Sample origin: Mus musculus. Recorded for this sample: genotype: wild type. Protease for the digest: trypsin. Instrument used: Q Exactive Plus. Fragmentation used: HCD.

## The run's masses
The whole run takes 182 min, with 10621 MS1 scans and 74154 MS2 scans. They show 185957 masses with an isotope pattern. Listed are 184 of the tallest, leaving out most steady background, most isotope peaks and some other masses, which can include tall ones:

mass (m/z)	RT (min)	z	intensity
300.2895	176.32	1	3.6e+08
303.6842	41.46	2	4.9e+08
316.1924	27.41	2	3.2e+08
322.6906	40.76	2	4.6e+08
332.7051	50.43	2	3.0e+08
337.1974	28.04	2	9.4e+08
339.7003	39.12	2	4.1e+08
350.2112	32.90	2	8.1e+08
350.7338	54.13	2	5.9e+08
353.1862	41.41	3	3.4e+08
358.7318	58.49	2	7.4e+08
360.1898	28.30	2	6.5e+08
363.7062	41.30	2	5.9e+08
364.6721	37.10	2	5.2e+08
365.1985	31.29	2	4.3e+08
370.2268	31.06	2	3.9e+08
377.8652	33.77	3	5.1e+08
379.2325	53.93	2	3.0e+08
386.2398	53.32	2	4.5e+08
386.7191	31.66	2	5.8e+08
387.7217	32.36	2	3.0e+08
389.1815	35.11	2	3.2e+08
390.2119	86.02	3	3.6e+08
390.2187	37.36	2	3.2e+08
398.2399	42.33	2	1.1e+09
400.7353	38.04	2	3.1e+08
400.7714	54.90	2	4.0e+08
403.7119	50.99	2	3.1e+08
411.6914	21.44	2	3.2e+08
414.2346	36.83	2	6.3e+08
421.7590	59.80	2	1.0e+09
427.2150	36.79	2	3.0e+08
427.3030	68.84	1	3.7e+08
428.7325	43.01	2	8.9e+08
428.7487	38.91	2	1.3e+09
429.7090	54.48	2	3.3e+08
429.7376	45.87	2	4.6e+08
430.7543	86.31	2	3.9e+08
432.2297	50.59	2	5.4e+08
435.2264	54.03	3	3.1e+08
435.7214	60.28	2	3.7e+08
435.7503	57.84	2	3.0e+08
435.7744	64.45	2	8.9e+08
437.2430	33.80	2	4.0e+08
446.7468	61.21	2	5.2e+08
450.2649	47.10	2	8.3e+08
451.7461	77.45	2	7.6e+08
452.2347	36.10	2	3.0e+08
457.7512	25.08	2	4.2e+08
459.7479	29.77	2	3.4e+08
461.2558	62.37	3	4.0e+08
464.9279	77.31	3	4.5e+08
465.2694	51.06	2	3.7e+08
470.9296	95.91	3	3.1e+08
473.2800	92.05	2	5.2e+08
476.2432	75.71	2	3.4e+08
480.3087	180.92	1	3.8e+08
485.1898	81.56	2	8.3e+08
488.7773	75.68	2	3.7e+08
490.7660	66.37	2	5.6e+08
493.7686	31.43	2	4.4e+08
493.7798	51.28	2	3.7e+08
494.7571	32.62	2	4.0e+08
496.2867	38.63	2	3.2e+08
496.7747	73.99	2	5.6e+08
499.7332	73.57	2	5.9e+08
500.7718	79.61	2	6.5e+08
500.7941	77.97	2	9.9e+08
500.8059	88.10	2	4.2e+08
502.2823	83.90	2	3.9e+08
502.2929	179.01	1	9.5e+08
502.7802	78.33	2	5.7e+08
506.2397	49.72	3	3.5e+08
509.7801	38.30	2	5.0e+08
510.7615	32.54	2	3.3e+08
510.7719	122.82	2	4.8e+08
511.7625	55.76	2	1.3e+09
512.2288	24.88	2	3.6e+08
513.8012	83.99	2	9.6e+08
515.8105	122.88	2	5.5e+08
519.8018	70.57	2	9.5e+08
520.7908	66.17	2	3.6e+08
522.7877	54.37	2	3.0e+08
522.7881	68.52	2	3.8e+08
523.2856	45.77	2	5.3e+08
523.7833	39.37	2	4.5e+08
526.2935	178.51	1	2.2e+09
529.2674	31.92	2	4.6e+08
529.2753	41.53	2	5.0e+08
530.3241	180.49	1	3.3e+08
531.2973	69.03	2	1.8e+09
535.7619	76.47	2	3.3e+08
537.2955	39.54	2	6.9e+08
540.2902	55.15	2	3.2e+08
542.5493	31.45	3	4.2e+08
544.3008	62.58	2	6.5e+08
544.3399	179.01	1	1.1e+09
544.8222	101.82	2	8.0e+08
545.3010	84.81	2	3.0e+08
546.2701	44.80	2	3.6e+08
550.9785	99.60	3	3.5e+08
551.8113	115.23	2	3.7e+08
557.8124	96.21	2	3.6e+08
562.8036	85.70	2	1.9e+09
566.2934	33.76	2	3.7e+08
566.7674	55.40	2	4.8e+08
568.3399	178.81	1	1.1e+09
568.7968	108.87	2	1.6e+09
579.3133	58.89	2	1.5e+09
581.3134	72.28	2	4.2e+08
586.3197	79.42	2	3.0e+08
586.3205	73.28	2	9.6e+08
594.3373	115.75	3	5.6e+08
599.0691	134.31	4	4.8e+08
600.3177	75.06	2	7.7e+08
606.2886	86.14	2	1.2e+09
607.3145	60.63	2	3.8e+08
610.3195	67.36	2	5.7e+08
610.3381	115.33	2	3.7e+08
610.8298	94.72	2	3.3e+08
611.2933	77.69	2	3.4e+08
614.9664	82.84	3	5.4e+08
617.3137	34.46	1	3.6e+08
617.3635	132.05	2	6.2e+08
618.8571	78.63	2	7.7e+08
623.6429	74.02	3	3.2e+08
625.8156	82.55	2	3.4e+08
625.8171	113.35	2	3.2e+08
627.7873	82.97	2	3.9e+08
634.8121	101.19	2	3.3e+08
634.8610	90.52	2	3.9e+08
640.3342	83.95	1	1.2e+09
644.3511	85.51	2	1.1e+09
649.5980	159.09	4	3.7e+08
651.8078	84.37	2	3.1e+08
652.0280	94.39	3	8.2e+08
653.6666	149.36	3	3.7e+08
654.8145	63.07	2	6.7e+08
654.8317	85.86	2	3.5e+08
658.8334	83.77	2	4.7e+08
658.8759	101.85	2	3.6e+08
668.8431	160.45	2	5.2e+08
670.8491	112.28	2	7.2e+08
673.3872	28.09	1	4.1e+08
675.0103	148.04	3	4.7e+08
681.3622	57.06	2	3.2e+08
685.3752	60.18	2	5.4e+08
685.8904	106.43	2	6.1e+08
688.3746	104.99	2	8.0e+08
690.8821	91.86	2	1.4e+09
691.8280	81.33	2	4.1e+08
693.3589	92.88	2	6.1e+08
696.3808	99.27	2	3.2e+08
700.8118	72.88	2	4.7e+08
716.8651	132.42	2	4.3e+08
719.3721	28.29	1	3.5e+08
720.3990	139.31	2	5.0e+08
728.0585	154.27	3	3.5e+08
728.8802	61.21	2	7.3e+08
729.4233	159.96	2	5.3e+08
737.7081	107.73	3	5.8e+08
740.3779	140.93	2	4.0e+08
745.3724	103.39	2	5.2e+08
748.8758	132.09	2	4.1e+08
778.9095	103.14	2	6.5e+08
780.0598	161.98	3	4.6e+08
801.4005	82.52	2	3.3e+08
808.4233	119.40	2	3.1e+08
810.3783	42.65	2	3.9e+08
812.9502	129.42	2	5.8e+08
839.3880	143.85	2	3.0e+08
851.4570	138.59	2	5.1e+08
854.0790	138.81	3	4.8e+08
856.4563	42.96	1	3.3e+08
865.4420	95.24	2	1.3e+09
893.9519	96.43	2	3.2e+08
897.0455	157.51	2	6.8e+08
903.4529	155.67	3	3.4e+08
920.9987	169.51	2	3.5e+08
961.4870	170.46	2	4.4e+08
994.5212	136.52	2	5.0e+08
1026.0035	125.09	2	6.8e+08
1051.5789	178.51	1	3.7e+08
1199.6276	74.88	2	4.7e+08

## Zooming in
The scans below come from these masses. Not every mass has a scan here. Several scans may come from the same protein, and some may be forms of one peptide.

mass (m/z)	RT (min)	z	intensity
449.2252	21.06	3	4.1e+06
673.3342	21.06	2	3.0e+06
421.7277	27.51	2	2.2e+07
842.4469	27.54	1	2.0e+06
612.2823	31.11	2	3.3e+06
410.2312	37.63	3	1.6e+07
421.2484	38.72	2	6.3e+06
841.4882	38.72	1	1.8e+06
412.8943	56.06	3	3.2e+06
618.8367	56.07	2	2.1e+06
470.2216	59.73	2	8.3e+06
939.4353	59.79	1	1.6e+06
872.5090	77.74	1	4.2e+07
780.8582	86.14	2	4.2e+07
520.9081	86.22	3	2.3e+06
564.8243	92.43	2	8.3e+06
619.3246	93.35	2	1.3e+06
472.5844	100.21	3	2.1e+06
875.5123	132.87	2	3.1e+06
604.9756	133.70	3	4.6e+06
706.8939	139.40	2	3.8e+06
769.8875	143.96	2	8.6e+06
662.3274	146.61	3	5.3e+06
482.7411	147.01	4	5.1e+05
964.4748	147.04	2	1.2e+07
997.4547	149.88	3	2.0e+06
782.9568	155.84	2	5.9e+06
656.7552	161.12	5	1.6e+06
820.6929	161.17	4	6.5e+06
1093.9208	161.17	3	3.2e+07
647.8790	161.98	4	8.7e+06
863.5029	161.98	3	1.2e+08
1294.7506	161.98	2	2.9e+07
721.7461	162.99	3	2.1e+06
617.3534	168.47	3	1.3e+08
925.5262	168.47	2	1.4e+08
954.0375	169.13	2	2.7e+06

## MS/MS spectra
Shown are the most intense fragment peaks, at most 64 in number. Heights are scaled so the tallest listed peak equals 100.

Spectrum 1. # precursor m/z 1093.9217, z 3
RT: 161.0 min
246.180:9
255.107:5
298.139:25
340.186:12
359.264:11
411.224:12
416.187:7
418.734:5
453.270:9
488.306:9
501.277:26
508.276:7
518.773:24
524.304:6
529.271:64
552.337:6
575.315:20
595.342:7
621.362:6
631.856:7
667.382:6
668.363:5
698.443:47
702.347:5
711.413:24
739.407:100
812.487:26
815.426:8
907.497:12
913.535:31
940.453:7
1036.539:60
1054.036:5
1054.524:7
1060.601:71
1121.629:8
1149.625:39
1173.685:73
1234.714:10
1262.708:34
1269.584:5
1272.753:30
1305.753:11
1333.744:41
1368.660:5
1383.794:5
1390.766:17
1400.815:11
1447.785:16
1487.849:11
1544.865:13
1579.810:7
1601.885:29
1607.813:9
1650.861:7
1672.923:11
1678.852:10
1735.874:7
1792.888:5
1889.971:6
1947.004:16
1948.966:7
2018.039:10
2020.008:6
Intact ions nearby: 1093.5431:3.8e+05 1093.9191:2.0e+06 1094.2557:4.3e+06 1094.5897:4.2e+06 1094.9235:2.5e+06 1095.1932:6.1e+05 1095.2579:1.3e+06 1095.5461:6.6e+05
Ions assigned:
mz,ion
739.407,b7
1173.685,y10
1060.601,y9
529.271,b5
1036.539,b10
698.443,y6
1333.744,b13
1149.625,b11
1262.708,b12
913.535,y8
1272.753,y11
1601.885,y15
501.277,a5
812.487,y7
298.139,PAE internal
518.773,b10++
711.413,a7
575.315,b11++
1390.766,b14
1447.785,b15
1947.004,y19
1544.865,y14
411.224,LPAE internal
907.497,b9
340.186,PLE internal
359.264,y3
1672.923,y16
1400.815,y12
1487.849,y13
1305.753,a13
1678.852,b17
1234.714,a12
2018.039,y20
453.270,PLEI internal
488.306,y4
1607.813,b16
246.180,y2
1121.629,a11
416.187,b4
508.276,PLPAE internal
631.856,b12++
1735.874,b18
1650.861,a17
595.342,PAEILA internal
621.362,PLPAEI internal
1889.971,y18
552.337,PLEIV internal
524.304,PAEIL internal
667.382,b13++
418.734,b8++
1792.888,b19
1383.794,y12-NH3
255.107,b2-NH3
1054.036,b22++
Sequences that fit:
#1 RDGSIPLPAEILAGGC(cam)AGGSQVIFTNPLEIVK - 99%

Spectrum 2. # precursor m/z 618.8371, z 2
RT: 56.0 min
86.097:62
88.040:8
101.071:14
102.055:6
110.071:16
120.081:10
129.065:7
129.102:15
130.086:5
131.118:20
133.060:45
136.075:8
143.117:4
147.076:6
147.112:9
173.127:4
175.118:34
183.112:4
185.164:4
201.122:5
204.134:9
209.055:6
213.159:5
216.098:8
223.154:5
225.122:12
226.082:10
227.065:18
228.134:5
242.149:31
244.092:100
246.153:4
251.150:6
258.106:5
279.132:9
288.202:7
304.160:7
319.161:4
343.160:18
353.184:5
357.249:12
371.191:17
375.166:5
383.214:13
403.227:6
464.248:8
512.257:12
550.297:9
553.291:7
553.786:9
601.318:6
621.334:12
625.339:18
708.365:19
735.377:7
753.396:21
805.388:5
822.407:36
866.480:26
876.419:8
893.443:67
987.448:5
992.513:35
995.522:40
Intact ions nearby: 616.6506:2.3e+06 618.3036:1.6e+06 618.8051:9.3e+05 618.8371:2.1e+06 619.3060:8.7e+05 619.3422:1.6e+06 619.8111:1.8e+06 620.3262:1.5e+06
Ions assigned:
mz,ion
86.097,immonium L/I
995.522,y8
175.118,y1
242.149,b2
866.480,y7
753.396,y6
625.339,y5
371.191,b3
110.071,immonium H
101.071,immonium Q
383.214,y3
512.257,y4
225.122,b2-NH3
553.786,y9-NH3++
553.291,y9-H2O++
102.055,immonium E
353.184,b3-H2O
246.153,y2
Sequences that fit:
#1 LQELQLEHAR - 99%

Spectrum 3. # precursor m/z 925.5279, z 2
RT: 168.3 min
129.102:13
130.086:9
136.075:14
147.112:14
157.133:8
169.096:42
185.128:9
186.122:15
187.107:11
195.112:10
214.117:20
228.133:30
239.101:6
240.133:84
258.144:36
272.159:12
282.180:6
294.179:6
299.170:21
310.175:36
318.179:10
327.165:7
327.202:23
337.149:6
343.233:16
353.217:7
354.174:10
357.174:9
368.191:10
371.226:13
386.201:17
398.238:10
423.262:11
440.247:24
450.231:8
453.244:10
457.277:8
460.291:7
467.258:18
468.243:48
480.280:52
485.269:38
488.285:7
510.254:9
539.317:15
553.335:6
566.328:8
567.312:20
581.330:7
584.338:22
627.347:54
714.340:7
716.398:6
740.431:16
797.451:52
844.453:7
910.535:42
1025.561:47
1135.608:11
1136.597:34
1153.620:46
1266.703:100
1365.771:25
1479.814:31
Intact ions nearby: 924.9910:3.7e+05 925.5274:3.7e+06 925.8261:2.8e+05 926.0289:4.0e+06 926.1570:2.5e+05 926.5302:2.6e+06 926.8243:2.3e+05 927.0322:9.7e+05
Ions assigned:
mz,ion
1266.703,y11
240.133,b3-H2O
627.347,y5
480.280,y4
797.451,y7
468.243,b5-NH3
1025.561,y9
1153.620,y10
910.535,y8
169.096,b2-H2O
485.269,b5
258.144,b3
310.175,y2
1136.597,y10-NH3
1479.814,y13
228.133,LN internal
1365.771,y12
327.202,LNV internal
584.338,b6
299.170,ALN internal
214.117,NV internal
567.312,b6-NH3
467.258,b5-H2O
386.201,SALN internal
740.431,y6
343.233,a4
186.122,NV-CO internal
147.112,y1
136.075,immonium Y
129.102,y1-H2O
371.226,b4
272.159,SAL internal
187.107,b2
423.262,y3
1135.608,y10-H2O
398.238,ALNV internal
318.179,GLF internal
185.128,AL internal
357.174,LQD internal
130.086,y1-NH3
457.277,a5
157.133,AL-CO internal
566.328,b6-H2O
353.217,b4-H2O
Sequences that fit:
#1 VSALNVLQDLGLFGLYK - 99%

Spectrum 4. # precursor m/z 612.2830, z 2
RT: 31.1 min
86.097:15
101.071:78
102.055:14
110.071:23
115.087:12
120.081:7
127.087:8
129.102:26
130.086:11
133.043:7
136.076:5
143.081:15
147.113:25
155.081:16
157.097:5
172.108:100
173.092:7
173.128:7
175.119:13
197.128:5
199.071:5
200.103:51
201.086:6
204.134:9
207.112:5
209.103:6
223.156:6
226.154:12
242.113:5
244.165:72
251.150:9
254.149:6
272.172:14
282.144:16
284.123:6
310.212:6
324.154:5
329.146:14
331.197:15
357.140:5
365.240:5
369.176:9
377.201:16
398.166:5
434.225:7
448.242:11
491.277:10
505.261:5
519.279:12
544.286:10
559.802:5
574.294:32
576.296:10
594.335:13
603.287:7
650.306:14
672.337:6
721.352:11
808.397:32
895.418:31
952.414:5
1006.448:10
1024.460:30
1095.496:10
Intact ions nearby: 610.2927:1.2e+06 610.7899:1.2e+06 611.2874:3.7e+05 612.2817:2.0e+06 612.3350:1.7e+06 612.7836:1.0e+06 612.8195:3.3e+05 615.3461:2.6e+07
Ions assigned:
mz,ion
172.108,a2
101.071,a1
200.103,b2
808.397,y8
895.418,y9
1024.460,y10
129.102,y1-H2O
147.113,y1
155.081,AT-H2O internal
377.201,y3
143.081,AA internal
102.055,immonium E
329.146,b3
650.306,y6
519.279,y5
115.087,AA-CO internal
448.242,y4
130.086,y1-NH3
721.352,y7
1095.496,y11
1006.448,y10-H2O
173.092,AT internal
201.086,AE internal
398.166,b4-H2O
Sequences that fit:
#1 (cam)-AAESSAMAATEK - 80%

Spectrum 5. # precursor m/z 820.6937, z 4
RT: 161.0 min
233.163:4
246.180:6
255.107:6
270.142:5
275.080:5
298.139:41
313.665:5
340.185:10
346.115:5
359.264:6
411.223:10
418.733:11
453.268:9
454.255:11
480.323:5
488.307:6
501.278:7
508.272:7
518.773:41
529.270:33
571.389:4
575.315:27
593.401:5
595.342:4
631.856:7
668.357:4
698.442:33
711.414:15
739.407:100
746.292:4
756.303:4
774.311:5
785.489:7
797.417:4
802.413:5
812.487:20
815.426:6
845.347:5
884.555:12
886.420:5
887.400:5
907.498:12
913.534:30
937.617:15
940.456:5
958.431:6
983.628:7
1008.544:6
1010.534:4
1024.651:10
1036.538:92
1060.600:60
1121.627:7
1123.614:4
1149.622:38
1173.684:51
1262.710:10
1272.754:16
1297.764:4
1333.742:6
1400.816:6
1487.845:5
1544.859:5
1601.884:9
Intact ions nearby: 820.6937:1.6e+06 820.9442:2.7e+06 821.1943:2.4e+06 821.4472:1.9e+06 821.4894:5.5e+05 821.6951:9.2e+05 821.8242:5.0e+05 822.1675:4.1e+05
Same neutral mass as scan 1, in a different charge state and at about the same time. Recurring here: that scan's y8, y9, y10, y11, y12, y13, y14 and y15.
Ions assigned:
mz,ion
739.407,b7
1036.538,b10
1060.600,y9
1173.684,y10
518.773,b10++
298.139,PAE internal
1149.622,b11
698.442,y6
529.270,b5
913.534,y8
575.315,b11++
812.487,y7
1272.754,y11
711.414,a7
907.498,b9
418.733,b8++
454.255,b9++
340.185,PLE internal
1262.710,b12
411.223,LPAE internal
1601.884,y15
453.268,PLEI internal
508.272,PLPAE internal
631.856,b12++
1121.627,a11
501.278,a5
1008.544,a10
488.307,y4
1400.816,y12
1333.742,b13
359.264,y3
255.107,b2-NH3
246.180,y2
1487.845,y13
275.080,GGC(cam) internal
313.665,b6++
1544.859,y14
346.115,AGGC(cam) internal
595.342,PAEILA internal
Sequences that fit:
#1 RDGSIPLPAEILAGGC(cam)AGGSQVIFTNPLEIVK - 99%

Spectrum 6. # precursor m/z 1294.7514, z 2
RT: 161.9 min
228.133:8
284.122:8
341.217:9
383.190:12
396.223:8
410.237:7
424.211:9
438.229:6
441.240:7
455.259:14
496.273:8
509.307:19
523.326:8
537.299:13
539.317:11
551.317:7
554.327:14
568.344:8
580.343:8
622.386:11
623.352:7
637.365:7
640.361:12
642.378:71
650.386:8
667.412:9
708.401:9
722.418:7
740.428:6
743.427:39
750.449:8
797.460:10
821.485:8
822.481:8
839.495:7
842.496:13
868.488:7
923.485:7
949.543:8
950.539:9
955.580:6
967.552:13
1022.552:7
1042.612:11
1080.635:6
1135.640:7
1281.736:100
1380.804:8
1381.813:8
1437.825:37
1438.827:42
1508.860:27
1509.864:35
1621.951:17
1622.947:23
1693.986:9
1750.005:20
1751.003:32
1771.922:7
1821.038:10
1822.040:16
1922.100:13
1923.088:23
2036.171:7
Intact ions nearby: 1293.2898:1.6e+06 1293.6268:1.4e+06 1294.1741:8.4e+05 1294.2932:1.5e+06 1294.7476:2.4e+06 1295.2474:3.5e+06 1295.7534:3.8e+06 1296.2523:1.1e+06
Ions assigned:
mz,ion
1281.736,y13
642.378,y6
1438.827,y15 isotope
743.427,y7
1437.825,y15
1509.864,y16 isotope
1751.003,y19 isotope
1508.860,y16
1923.088,y21 isotope
1622.947,y17 isotope
1750.005,y19
1621.951,y17
1822.040,y20 isotope
554.327,b6
842.496,y8
1922.100,y21
967.552,b11
537.299,b6-NH3
383.190,PADV internal
539.317,PAASLV internal
1042.612,y10
1821.038,y20
341.217,INL internal
667.412,b7
950.539,b11-H2O isotope
228.133,IN internal
650.386,b7-NH3
496.273,PADVI internal
1381.813,y14 isotope
284.122,PAD internal
949.543,b11-H2O
1380.804,y14
821.485,b9-H2O
750.449,b8-H2O
441.240,b5
839.495,b9
955.580,y9
1080.635,b12
Sequences that fit:
#1 VGGINLLTAGALAGVPAASLVTPADVIK - 99%

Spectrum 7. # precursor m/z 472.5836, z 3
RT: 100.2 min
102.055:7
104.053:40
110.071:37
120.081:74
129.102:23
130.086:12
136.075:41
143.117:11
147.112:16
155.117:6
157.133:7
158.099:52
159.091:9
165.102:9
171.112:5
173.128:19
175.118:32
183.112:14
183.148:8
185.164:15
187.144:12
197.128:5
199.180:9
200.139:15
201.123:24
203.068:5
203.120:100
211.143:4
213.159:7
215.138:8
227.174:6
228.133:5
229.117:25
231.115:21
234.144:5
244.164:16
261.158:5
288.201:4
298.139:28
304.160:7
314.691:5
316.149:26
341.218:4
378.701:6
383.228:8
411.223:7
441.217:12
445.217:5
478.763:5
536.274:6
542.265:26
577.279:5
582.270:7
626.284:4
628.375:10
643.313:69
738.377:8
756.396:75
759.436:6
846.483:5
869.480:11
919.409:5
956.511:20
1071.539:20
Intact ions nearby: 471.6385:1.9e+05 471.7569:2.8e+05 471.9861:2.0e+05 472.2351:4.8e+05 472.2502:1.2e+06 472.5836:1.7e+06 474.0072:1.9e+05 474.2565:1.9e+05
Ions assigned:
mz,ion
203.120,a2
756.396,y6
643.313,y5
104.053,immonium M
110.071,immonium H
175.118,y1
298.139,LDS-H2O internal
316.149,LDS internal
542.265,y4
229.117,LD internal
201.123,SI internal
231.115,b2
956.511,y8
1071.539,y9
173.128,SI-CO internal
185.164,VL-CO internal
183.112,SI-H2O internal
187.144,LT-CO internal
441.217,y3
869.480,y7
199.180,IL-CO internal
215.138,LT internal
304.160,y2
213.159,VL internal
102.055,immonium E
378.701,y6++
536.274,y9++
227.174,IL internal
478.763,y8++
197.128,LT-H2O internal
626.284,y5-NH3
Sequences that fit:
#1 MVLDSILTTHER picked at isotope +1 - 90%

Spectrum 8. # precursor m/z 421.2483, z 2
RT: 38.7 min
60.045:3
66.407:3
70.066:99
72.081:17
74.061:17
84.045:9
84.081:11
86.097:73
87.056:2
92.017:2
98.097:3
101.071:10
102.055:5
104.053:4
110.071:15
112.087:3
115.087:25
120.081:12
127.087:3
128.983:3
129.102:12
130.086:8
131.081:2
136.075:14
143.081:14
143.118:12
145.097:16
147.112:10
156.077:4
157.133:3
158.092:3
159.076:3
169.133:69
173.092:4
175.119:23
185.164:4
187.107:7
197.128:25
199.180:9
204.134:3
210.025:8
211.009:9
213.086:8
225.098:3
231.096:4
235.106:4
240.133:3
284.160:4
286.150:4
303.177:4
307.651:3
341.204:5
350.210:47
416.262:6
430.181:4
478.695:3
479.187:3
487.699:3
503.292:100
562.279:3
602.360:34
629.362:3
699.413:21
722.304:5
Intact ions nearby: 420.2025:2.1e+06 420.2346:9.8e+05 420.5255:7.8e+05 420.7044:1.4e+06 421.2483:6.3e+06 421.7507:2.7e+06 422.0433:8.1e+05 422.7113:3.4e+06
Ions assigned:
mz,ion
503.292,y4
70.066,immonium P
86.097,immonium L/I
169.133,PV-CO internal
350.210,y6++
602.360,y5
197.128,PV internal
115.087,a2
175.119,y1
699.413,y6
72.081,immonium V
143.081,b2
101.071,immonium Q
84.045,immonium Q-NH3
187.107,VS internal
416.262,y3
341.204,y6-H2O++
286.150,y2-NH3
284.160,PVS internal
303.177,y2
158.092,y1-NH3
60.045,immonium S
240.133,b3
112.087,immonium R-NH3
Sequences that fit:
#1 AAPVSIQR - 98%

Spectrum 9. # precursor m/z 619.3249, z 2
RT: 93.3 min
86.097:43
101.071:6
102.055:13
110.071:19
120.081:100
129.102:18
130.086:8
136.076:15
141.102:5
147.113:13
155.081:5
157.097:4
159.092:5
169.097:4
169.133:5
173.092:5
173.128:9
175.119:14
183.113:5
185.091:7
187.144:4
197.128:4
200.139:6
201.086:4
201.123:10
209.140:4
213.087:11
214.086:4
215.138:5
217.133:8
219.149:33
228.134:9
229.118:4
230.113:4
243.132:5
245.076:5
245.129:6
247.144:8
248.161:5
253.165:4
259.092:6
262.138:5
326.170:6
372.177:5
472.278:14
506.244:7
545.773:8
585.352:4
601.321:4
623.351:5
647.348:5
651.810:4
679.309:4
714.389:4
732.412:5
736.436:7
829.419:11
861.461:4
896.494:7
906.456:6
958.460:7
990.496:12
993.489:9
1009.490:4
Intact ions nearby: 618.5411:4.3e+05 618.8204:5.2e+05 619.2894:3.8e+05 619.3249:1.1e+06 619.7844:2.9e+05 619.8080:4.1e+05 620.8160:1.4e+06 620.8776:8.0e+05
Ions assigned:
mz,ion
86.097,immonium L/I
136.076,immonium Y
175.119,y1
102.055,a1
736.436,y6
623.351,y5
173.092,a2
201.086,b2
Sequences that fit:
#1 EASDVLYTIAR - 75%
Probably mixed in: FPSSFAEPLDK [z=2] - y1 147.113, b2 245.129, y2 262.138, y4 472.278, y5 601.321, y8 906.456, y9 993.489

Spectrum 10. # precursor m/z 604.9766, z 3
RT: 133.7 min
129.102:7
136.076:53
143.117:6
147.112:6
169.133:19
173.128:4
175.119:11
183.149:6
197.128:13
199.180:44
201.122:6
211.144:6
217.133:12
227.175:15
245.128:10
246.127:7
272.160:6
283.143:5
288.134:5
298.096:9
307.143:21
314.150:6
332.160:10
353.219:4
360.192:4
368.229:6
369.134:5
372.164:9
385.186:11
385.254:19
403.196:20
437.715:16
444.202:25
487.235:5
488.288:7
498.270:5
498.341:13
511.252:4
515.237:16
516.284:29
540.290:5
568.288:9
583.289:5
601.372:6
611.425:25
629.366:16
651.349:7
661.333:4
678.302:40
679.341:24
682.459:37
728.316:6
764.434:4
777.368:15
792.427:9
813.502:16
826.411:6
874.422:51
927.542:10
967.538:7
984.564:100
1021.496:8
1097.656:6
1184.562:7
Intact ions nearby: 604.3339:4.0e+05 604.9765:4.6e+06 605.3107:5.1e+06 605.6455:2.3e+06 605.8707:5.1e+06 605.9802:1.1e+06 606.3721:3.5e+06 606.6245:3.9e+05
Ions assigned:
mz,ion
136.076,immonium Y
874.422,y7
678.302,y5
516.284,b5
444.202,y3
679.341,PFSAIY internal
307.143,y2
403.196,PFSA internal
515.237,y4
437.715,y7++
629.366,b6
777.368,y6
332.160,PFS internal
792.427,b7
372.164,YAH internal
568.288,PVYAH internal
1021.496,y8
488.288,a5
129.102,y1-H2O
1184.562,y9
728.316,PVYAHC(cam) internal
211.144,b2
147.112,y1
183.149,a2
314.150,PFS-H2O internal
272.160,SAI internal
601.372,a6
498.270,b5-H2O
369.134,AHC(cam) internal
764.434,a7
360.192,PVY internal
511.252,y8++
Sequences that fit:
#1 IPFSAIYFPVYAHC(cam)K - 99%

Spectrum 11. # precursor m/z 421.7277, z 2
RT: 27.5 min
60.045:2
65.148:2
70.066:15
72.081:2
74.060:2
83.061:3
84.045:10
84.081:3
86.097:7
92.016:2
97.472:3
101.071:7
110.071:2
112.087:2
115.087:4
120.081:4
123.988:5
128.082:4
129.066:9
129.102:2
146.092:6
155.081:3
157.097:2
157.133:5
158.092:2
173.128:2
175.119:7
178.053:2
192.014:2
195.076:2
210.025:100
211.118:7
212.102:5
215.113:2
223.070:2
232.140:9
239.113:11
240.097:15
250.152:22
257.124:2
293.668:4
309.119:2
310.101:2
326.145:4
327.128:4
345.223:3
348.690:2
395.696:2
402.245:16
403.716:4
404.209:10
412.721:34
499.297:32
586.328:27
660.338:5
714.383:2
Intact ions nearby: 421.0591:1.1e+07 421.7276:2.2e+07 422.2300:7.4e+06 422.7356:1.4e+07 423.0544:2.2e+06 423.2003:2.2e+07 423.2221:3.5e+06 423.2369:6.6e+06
Ions assigned:
mz,ion
412.721,precursor-H2O++
499.297,y5
586.328,y6
250.152,y5++
402.245,y4
240.097,b2-NH3
70.066,immonium P
239.113,b2-H2O
84.045,immonium Q-NH3
232.140,y2
175.119,y1
101.071,a1
86.097,immonium L/I
293.668,y6++
327.128,b3-NH3
326.145,b3-H2O
345.223,y3
155.081,PG internal
60.045,immonium S
215.113,y2-NH3
158.092,y1-NH3
348.690,y7-H2O++
257.124,b2
112.087,immonium R-NH3
714.383,y7
Sequences that fit:
#1 QQSPGLGR - 99%

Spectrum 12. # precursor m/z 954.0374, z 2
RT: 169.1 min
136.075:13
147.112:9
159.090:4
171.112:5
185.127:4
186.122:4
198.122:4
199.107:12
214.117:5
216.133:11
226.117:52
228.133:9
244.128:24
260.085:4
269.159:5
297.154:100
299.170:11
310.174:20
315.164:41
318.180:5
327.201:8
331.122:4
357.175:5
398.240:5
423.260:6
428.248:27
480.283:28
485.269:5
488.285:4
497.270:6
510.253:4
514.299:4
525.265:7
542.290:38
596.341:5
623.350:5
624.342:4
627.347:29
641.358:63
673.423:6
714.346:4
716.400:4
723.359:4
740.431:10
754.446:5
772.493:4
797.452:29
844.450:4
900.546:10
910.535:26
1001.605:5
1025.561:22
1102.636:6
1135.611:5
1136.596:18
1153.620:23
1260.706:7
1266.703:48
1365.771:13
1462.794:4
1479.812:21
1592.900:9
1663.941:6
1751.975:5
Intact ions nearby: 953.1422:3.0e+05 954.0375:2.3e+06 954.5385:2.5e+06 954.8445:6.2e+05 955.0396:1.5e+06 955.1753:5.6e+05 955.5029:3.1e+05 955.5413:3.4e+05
Against scan 3, the neutral mass is about 57.02 Da heavier. Recurring here: scan 3's y6, y7, y8, y9, y10, y11, y12 and y13. Shifted by that mass: that scan's b2 to 244.128, b3 to 315.164, b4 to 428.248, b5 to 542.290, b6 to 641.358.
Ions assigned:
mz,ion
297.154,b3-H2O
641.358,b6
226.117,b2-H2O
1266.703,y11
315.164,b3
542.290,b5
797.452,y7
627.347,y5
480.283,y4
428.248,b4
910.535,y8
244.128,b2
1153.620,y10
1025.561,y9
1479.812,y13
310.174,y2
1136.596,y10-NH3
136.075,immonium Y
1365.771,y12
299.170,ALN internal
216.133,a2
740.431,y6
228.133,LN internal
147.112,y1
1592.900,y14
327.201,LNV internal
525.265,b5-NH3
1663.941,y15
423.260,y3
1135.611,y10-H2O
398.240,ALNV internal
623.350,b6-H2O
318.180,GLF internal
754.446,b7
171.112,LG internal
214.117,NV internal
357.175,LQD internal
514.299,a5
185.127,AL internal
186.122,NV-CO internal
1462.794,y13-NH3
Sequences that fit:
#1 (cam)-VSALNVLQDLGLFGLYK - 70%

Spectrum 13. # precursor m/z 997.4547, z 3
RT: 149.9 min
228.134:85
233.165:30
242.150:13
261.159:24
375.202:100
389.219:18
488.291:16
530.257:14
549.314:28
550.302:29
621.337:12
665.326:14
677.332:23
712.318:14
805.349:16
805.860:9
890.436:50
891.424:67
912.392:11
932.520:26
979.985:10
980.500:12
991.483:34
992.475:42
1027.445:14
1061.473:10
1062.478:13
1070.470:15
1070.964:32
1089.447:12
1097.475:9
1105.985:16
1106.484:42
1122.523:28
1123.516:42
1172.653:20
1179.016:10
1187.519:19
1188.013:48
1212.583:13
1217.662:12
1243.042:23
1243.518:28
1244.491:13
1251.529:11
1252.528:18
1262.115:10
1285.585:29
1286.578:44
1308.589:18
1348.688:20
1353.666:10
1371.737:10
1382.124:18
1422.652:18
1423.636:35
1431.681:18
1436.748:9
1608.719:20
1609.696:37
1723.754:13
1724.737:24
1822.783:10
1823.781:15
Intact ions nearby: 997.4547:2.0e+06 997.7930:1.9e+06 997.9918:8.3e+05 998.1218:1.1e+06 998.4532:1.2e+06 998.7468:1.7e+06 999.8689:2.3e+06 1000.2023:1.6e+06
Ions assigned:
mz,ion
375.202,b3
228.134,b2
891.424,y7
1188.013,y20++
1286.578,y10
1123.516,y9
992.475,y8
1106.484,y19++
1609.696,y13
1423.636,y11
1070.964,y18++
233.165,IF-CO internal
1285.585,b22-H2O++
550.302,y4
1243.518,y21-NH3++
1724.737,y14
261.159,IF internal
1243.042,y21-H2O++
1382.124,y23++
1308.589,y22++
389.219,FLQ internal
805.349,y13++
488.291,b4
1823.781,y15
1027.445,y17++
712.318,y11++
665.326,y5
242.150,LQ internal
912.392,y15++
1179.016,y20-H2O++
1097.475,y19-H2O++
Sequences that fit:
#1 NIFLQYASTEVDGEHYMTPEDFVQ(deam)R - 95%

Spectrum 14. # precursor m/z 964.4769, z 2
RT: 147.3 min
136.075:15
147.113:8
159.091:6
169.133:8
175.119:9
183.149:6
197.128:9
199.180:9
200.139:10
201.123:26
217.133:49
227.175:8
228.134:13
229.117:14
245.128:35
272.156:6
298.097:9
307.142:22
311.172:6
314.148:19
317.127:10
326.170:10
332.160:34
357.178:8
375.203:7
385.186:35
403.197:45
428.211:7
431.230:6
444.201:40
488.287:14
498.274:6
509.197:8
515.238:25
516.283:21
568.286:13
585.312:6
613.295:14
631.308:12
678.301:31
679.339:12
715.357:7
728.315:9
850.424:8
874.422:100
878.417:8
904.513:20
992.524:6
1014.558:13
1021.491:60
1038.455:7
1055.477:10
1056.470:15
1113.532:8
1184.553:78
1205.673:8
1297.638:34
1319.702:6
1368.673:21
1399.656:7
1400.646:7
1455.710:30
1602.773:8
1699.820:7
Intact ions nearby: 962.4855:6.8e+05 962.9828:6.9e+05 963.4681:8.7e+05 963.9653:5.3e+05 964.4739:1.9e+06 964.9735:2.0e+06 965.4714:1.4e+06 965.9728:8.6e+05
Relative to scan 10, the neutral mass is about 115.03 Da heavier. The peaks in common include that scan's y1, y2, y3, y4, y5, y7, y8 and y9. Moved by the same mass: that scan's b2 to 326.170 (b3 here), b5 to 631.308 (b6 here).
Ions assigned:
mz,ion
874.422,y7
1184.553,y9
1021.491,y8
217.133,PF-CO internal
403.197,PFSA internal
444.201,y3
245.128,PF internal
1297.638,y10
332.160,PFS internal
678.301,y5
1455.710,y12
201.123,a2
515.238,y4
307.142,y2
516.283,PFSAI internal
1368.673,y11
314.148,PFS-H2O internal
136.075,immonium Y
229.117,b2
613.295,b6-H2O
568.286,PVYAH internal
631.308,b6
679.339,PFSAIY internal
326.170,b3
298.097,HC(cam) internal
197.128,PV internal
728.315,PVYAHC(cam) internal
169.133,PV-CO internal
1602.773,y13
147.113,y1
850.424,y14++
1699.820,y14
431.230,PVYA internal
Sequences that fit:
#1 DIPFSAIYFPVYAHC(cam)K - 99%

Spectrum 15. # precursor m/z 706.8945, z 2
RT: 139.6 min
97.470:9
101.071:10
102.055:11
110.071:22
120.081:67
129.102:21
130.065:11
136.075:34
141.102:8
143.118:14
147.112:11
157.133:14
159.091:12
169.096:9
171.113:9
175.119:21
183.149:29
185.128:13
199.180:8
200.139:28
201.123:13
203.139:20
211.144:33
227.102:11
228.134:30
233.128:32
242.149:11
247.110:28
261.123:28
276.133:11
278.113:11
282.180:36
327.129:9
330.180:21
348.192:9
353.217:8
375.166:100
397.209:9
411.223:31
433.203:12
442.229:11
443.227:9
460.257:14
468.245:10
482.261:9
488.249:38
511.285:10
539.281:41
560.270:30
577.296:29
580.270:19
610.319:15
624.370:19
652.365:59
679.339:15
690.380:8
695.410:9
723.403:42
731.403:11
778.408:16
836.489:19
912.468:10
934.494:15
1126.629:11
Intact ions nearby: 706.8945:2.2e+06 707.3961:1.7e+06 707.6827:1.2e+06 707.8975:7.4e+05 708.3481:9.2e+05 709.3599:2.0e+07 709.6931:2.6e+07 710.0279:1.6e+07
Ions assigned:
mz,ion
375.166,PYN internal
652.365,b7
723.403,b8
539.281,PLAEGA internal
488.249,LPYN internal
282.180,b3
136.075,immonium Y
411.223,PLAE internal
560.270,y5-NH3
577.296,y5
203.139,y2
836.489,b9
624.370,a7
157.133,a2
185.128,b2
242.149,GAL internal
102.055,immonium E
468.245,PLAEG internal
695.410,a8
353.217,APLA internal
690.380,y6
Sequences that fit:
#1 IAPLAEGALPYNLA - 80%

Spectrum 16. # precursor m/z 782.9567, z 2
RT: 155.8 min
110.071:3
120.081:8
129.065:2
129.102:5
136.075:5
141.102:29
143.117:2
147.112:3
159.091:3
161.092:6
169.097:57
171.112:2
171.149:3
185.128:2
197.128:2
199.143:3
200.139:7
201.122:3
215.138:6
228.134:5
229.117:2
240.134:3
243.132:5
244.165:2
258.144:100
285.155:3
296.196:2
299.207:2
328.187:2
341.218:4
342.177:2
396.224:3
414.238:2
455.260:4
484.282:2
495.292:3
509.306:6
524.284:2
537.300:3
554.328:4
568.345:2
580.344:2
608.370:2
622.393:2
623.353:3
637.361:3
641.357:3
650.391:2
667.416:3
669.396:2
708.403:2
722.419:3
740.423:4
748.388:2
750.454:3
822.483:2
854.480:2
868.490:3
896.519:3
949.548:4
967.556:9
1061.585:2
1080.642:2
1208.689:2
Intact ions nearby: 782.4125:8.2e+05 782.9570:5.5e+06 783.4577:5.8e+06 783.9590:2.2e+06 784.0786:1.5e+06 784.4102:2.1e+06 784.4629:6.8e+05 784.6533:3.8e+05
Against scan 6, the neutral mass is about 1023.59 Da lighter. Shared peaks include scan 6's b6, b7, b11 and b12. Moved by the same mass: scan 6's y13 to 258.144 (y3 here), y15 to 414.238 (y5 here).
Ions assigned:
mz,ion
258.144,y3
169.097,PA internal
141.102,PA-CO internal
967.556,b11
200.139,IN-CO internal
215.138,LT internal
161.092,y2
228.134,IN internal
129.102,a2
554.328,b6
341.218,INL internal
949.548,b11-H2O
896.519,b10
285.155,GIN internal
750.454,b8-H2O
537.300,b6-NH3
667.416,b7
240.134,y3-H2O
1080.642,b12
197.128,VP internal
650.391,b7-NH3
143.117,GI-CO internal
1208.689,b14
185.128,AL internal
822.483,b9-NH3
171.112,GI internal
414.238,y5
342.177,GGIN internal
669.396,y8
129.065,AG internal
Sequences that fit:
#1 VGGINLLTAGALAGVPAA - 99%

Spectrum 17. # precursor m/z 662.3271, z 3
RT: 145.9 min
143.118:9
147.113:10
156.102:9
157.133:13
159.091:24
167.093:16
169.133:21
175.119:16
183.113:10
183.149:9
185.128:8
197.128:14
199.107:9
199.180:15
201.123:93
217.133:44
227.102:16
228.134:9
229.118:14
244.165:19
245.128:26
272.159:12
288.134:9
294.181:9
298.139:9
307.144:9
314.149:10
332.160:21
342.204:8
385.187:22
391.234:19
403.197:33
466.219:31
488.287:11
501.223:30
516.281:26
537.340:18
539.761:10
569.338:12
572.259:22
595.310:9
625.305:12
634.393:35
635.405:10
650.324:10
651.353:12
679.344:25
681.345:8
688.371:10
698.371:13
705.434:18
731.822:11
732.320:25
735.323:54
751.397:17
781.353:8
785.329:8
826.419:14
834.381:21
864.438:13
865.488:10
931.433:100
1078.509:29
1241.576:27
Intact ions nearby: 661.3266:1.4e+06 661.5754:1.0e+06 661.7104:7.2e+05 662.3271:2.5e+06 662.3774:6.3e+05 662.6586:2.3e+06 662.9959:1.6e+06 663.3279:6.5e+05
Compared with scan 14, this peptide measures about 57.02 Da heavier. Recurring here: scan 14's b2, y1 and y2. Moved by the same mass: that scan's y3 to 501.223, y4 to 572.259, y5 to 735.323, y7 to 931.433, y8 to 1078.509.
Ions assigned:
mz,ion
931.433,y7
201.123,a2
735.323,y5
403.197,PFSA internal
466.219,y7++
501.223,y3
1078.509,y8
1241.576,y9
516.281,PFSAI internal
679.344,PFSAIY internal
572.259,y4
332.160,PFS internal
834.381,y6
229.118,b2
272.159,SAI internal
625.305,PVYAH(cam) internal
539.761,y8++
147.113,y1
314.149,PFS-H2O internal
307.144,y2
Sequences that fit:
#1 DIPFSAIYFPVYAH(cam)C(cam)K - 90%

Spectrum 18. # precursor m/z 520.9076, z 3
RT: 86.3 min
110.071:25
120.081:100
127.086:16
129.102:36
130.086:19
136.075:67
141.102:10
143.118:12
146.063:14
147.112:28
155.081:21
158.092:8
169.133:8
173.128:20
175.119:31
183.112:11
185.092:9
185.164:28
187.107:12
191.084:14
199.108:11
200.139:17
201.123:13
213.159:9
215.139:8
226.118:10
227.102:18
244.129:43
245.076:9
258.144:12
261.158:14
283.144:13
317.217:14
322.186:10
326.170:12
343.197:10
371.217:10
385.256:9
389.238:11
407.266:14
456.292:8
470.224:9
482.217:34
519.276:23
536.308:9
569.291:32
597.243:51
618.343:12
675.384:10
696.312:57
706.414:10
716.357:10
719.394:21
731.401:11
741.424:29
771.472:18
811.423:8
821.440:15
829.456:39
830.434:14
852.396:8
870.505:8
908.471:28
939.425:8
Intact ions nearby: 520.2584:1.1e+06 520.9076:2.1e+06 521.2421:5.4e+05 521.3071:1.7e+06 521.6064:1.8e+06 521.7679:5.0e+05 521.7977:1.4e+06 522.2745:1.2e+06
Ions assigned:
mz,ion
120.081,immonium F
136.075,immonium Y
696.312,y5
597.243,y4
482.217,y3
175.119,y1
322.186,y2
343.197,SGVV internal
470.224,y8++
852.396,y7
939.425,y8
158.092,y1-NH3
Sequences that fit:
#1 AGQTTYSGVVDC(cam)FR - 99%
Probably mixed in: KDPEVFQTVSDGLK [z=3] - y1 147.112, b2 244.129, y3 317.217, y5 519.276, b5 569.291, y6 618.343, b6 716.357, y7 719.394

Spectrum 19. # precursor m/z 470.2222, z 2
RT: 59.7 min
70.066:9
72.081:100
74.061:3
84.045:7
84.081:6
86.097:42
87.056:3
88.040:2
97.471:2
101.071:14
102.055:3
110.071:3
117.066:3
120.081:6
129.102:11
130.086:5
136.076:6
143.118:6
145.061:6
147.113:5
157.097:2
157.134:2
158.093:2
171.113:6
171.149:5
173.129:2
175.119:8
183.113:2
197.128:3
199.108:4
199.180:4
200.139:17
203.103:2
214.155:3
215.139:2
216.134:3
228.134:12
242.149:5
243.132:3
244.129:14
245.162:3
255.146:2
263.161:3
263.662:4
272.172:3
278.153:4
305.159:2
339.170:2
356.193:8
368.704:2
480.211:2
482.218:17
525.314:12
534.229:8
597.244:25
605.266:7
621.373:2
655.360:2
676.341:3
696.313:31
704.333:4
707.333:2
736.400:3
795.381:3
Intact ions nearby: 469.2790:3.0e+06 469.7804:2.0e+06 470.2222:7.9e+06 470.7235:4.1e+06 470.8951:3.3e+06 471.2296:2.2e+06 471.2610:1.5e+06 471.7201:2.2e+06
Against scan 18, the neutral mass is about 621.27 Da lighter. The peaks in common include that scan's y1, y3, y4 and y5.
Ions assigned:
mz,ion
72.081,immonium V
696.313,y5
597.244,y4
482.218,y3
244.129,b3
129.102,GV-CO internal
175.119,y1
145.061,b2
120.081,immonium F
117.066,a2
216.134,a3
795.381,y6
157.097,GV internal
305.159,y2-NH3
88.040,immonium D
158.093,y1-NH3
Sequences that fit:
#1 SGVVDC(cam)FR - 98%

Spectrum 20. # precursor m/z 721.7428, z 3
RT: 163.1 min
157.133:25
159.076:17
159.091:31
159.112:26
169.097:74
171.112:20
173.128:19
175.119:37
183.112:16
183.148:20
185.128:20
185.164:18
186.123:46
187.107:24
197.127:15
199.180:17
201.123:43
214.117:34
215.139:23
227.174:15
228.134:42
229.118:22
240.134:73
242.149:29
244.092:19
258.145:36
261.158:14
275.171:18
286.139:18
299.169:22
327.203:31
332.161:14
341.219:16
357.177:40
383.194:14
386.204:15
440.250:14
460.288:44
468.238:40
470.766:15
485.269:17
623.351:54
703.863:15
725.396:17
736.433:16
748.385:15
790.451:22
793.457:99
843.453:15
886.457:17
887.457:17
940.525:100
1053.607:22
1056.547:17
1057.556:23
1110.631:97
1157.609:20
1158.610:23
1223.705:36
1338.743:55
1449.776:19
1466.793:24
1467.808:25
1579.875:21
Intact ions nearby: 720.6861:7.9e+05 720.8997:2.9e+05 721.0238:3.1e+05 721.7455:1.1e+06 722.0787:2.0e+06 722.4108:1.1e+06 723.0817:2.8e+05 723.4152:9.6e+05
Compared with scan 3, the neutral mass is about 313.17 Da heavier. Shared peaks include scan 3's b2, b3 and b5. Shifted by that mass: that scan's y1 to 460.288 (y4 here), y2 to 623.351 (y5 here), y3 to 736.433 (y6 here), y4 to 793.457 (y7 here), y9 to 1338.743 (y12 here).
Ions assigned:
mz,ion
940.525,b9
793.457,y7
1110.631,b11
169.097,b2-H2O
240.134,b3-H2O
1338.743,y12
623.351,y5
186.123,NV-CO internal
460.288,y4
201.123,y2-NH3
228.134,LN internal
357.177,LQD internal
468.238,b5-NH3
258.145,b3
1223.705,b12
214.117,NV internal
327.203,LNV internal
242.149,LQ internal
159.112,a2
1467.808,y13 isotope
157.133,AL-CO internal
187.107,b2
1466.793,y13
1053.607,b10
229.118,DL internal
790.451,y14++
299.169,ALN internal
1579.875,y14
185.128,AL internal
171.112,LG internal
1449.776,y13-NH3
244.092,QD internal
275.171,y3
286.139,DLG internal
485.269,b5
159.076,SA internal
725.396,y13-NH3++
736.433,y6
341.219,VLQ internal
386.204,SALN internal
470.766,y8++
261.158,LF internal
Sequences that fit:
#1 VSALNVLQDLGLFGLYK(cam)GAK - 70%

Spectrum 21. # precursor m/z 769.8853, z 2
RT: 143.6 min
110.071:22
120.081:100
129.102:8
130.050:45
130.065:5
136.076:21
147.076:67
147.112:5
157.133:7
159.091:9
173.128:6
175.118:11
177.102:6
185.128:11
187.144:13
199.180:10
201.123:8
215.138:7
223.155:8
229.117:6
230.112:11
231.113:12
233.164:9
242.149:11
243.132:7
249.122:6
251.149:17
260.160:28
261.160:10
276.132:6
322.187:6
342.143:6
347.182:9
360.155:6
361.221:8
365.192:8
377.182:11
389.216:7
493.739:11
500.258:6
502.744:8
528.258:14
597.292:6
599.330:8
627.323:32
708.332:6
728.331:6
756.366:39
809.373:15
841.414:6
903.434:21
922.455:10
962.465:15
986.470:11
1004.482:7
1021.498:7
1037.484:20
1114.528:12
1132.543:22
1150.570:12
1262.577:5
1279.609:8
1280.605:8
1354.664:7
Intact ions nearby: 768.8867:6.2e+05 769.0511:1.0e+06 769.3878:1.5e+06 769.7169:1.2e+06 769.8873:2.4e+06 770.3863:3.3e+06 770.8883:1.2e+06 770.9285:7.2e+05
Ions assigned:
mz,ion
120.081,immonium F
147.076,y1
130.050,y1-NH3
756.366,b6
627.323,b5
260.160,y2
110.071,immonium H
1132.543,b9
903.434,b7
136.076,immonium Y
251.149,b2
528.258,b4
1114.528,b9-H2O
231.113,FT-H2O internal
493.739,b8-H2O++
377.182,NYV internal
230.112,TQ internal
242.149,y2-H2O
986.470,b8-H2O
261.160,FL internal
347.182,b3-H2O
233.164,FL-CO internal
223.155,a2
1280.605,b10 isotope
1279.609,b10
599.330,a5
201.123,VE-CO internal
502.744,b8++
365.192,b3
1004.482,b8
389.216,y3-H2O
243.132,y2-NH3
229.117,VE internal
500.258,a4
276.132,QF internal
249.122,FT internal
1262.577,b10-NH3
Sequences that fit:
#1 HLNYVEFTQFLQ - 99%

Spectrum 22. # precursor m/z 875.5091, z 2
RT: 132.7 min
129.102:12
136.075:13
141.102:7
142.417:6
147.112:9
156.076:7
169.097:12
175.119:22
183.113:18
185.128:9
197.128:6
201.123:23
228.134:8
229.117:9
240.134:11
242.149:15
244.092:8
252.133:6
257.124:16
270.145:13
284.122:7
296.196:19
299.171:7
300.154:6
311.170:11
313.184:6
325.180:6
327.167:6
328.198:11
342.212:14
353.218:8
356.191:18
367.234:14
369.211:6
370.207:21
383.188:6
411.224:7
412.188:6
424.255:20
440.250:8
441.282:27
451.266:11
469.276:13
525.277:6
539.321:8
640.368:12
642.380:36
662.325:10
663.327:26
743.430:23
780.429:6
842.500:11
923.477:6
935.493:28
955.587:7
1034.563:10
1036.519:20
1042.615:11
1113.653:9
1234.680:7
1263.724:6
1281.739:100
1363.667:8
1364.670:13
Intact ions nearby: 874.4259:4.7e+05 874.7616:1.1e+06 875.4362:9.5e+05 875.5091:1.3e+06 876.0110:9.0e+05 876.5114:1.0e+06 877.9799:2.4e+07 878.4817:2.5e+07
Against scan 6, this peptide measures about 838.48 Da lighter. The peaks in common include that scan's y6, y7, y8, y9, y10 and y13. Shifted by that mass: that scan's b12 to 242.149 (b3 here).
Ions assigned:
mz,ion
1281.739,y13
642.380,y6
441.282,a6
743.430,y7
370.207,b5
242.149,b3
342.212,a5
270.145,TPA internal
469.276,b6
129.102,y1-H2O
842.500,y8
451.266,b6-H2O
1042.615,y10
240.134,PAA internal
1113.653,y11
147.112,y1
440.250,PAASL internal
228.134,AGV internal
539.321,PAASLV internal
955.587,y9
284.122,PAD internal
1263.724,y13-H2O
327.167,PAAS internal
369.211,VTPA internal
252.133,TPA-H2O internal
313.184,b4
Sequences that fit:
#1 GALAGVPAASLVTPADVIK - 99%

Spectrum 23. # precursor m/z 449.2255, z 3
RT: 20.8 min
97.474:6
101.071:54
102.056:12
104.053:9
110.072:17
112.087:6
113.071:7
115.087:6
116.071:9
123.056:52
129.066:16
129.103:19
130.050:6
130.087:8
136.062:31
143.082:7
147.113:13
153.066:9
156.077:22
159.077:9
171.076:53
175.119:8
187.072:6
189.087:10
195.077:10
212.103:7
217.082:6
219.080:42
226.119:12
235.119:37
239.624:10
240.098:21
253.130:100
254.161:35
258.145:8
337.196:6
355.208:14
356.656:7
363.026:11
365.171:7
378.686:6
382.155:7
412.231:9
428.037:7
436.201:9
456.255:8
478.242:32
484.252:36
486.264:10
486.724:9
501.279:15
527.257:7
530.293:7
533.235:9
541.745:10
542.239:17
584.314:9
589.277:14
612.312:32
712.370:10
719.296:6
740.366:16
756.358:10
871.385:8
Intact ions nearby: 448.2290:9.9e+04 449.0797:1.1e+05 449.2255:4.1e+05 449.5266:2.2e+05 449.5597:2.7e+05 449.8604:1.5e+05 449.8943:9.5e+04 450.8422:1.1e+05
Ions assigned:
mz,ion
253.130,y2
101.071,immonium Q
235.119,y2-H2O
484.252,b4
254.161,b2
612.312,b5
478.242,y4
156.077,y1
110.072,immonium H
740.366,b6
355.208,b3
589.277,y5-NH3
102.056,immonium E
239.624,y4++
712.370,a6
584.314,a5
456.255,a4
112.087,immonium R-NH3
337.196,b3-H2O
Sequences that fit:
#1 RPTEQQQPQPH - 99%

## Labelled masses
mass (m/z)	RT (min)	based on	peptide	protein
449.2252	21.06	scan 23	RPTEQQQPQPH	Lasp1
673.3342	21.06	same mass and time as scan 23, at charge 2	RPTEQQQPQPH	Lasp1
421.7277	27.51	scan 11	QQSPGLGR	Slc25a12
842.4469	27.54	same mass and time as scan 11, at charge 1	QQSPGLGR	Slc25a12
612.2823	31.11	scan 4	(cam)-AAESSAMAATEK (uncertain)	Ndufa7, if the peptide is right
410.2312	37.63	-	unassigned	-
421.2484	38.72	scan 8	AAPVSIQR	Lasp1 (or a close relative)
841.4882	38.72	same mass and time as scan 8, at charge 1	AAPVSIQR	Lasp1 (or a close relative)
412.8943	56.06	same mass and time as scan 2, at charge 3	LQELQLEHAR	Slc25a12
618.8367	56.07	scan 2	LQELQLEHAR	Slc25a12
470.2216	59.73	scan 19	SGVVDC(cam)FR	Slc25a12
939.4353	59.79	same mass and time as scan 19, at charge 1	SGVVDC(cam)FR	Slc25a12
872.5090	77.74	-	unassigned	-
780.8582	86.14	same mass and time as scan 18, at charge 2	AGQTTYSGVVDC(cam)FR	Slc25a12
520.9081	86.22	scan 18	AGQTTYSGVVDC(cam)FR	Slc25a12
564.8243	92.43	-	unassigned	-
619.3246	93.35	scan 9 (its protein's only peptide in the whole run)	EASDVLYTIAR (uncertain)	Rps6ka2, if the peptide is right (rests on one peptide)
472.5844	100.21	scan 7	MVLDSILTTHER picked at isotope +1	-
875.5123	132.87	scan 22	GALAGVPAASLVTPADVIK	Slc25a12
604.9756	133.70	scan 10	IPFSAIYFPVYAHC(cam)K	Slc25a12
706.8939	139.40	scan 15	IAPLAEGALPYNLA (uncertain)	Slc25a12, if the peptide is right
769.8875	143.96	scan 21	HLNYVEFTQFLQ	Slc25a12
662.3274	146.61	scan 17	DIPFSAIYFPVYAH(cam)C(cam)K	Slc25a12
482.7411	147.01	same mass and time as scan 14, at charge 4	DIPFSAIYFPVYAHC(cam)K	Slc25a12
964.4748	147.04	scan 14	DIPFSAIYFPVYAHC(cam)K	Slc25a12
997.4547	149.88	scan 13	NIFLQYASTEVDGEHYMTPEDFVQ(deam)R	Slc25a12
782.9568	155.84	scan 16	VGGINLLTAGALAGVPAA	Slc25a12
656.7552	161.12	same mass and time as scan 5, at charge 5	RDGSIPLPAEILAGGC(cam)AGGSQVIFTNPLEIVK	Slc25a12
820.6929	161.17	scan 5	RDGSIPLPAEILAGGC(cam)AGGSQVIFTNPLEIVK	Slc25a12
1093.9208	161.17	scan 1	RDGSIPLPAEILAGGC(cam)AGGSQVIFTNPLEIVK	Slc25a12
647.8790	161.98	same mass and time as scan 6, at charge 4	VGGINLLTAGALAGVPAASLVTPADVIK	Slc25a12
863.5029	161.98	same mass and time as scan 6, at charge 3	VGGINLLTAGALAGVPAASLVTPADVIK	Slc25a12
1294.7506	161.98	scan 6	VGGINLLTAGALAGVPAASLVTPADVIK	Slc25a12
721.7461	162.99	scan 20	VSALNVLQDLGLFGLYK(cam)GAK (uncertain)	Slc25a12, if the peptide is right
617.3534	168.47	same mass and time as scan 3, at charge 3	VSALNVLQDLGLFGLYK	Slc25a12
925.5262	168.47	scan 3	VSALNVLQDLGLFGLYK	Slc25a12
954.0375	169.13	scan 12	(cam)-VSALNVLQDLGLFGLYK (uncertain)	Slc25a12, if the peptide is right

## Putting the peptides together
- Scans 1, 2, 3, 5, 6, 10, 11, 13, 14, 16, 17, 18, 19, 21 and 22: 13 peptides of Electrogenic aspartate/glutamate antiporter SLC25A12, mitochondrial (Slc25a12, Q8BH59). These scans cover residues 18-42, 144-163, 310-317, 420-451, 466-482, 491-506, 516-543 and 552-565 of its 677 residues. Scans 12, 15 and 20 may belong here too.
- Scans 8 and 23: 2 peptides of LIM and SH3 domain protein 1 (Lasp1, Q61792). These scans cover residues 154-164 and 192-199 of its 263 residues. 1 of the peptides could also come from a close relative.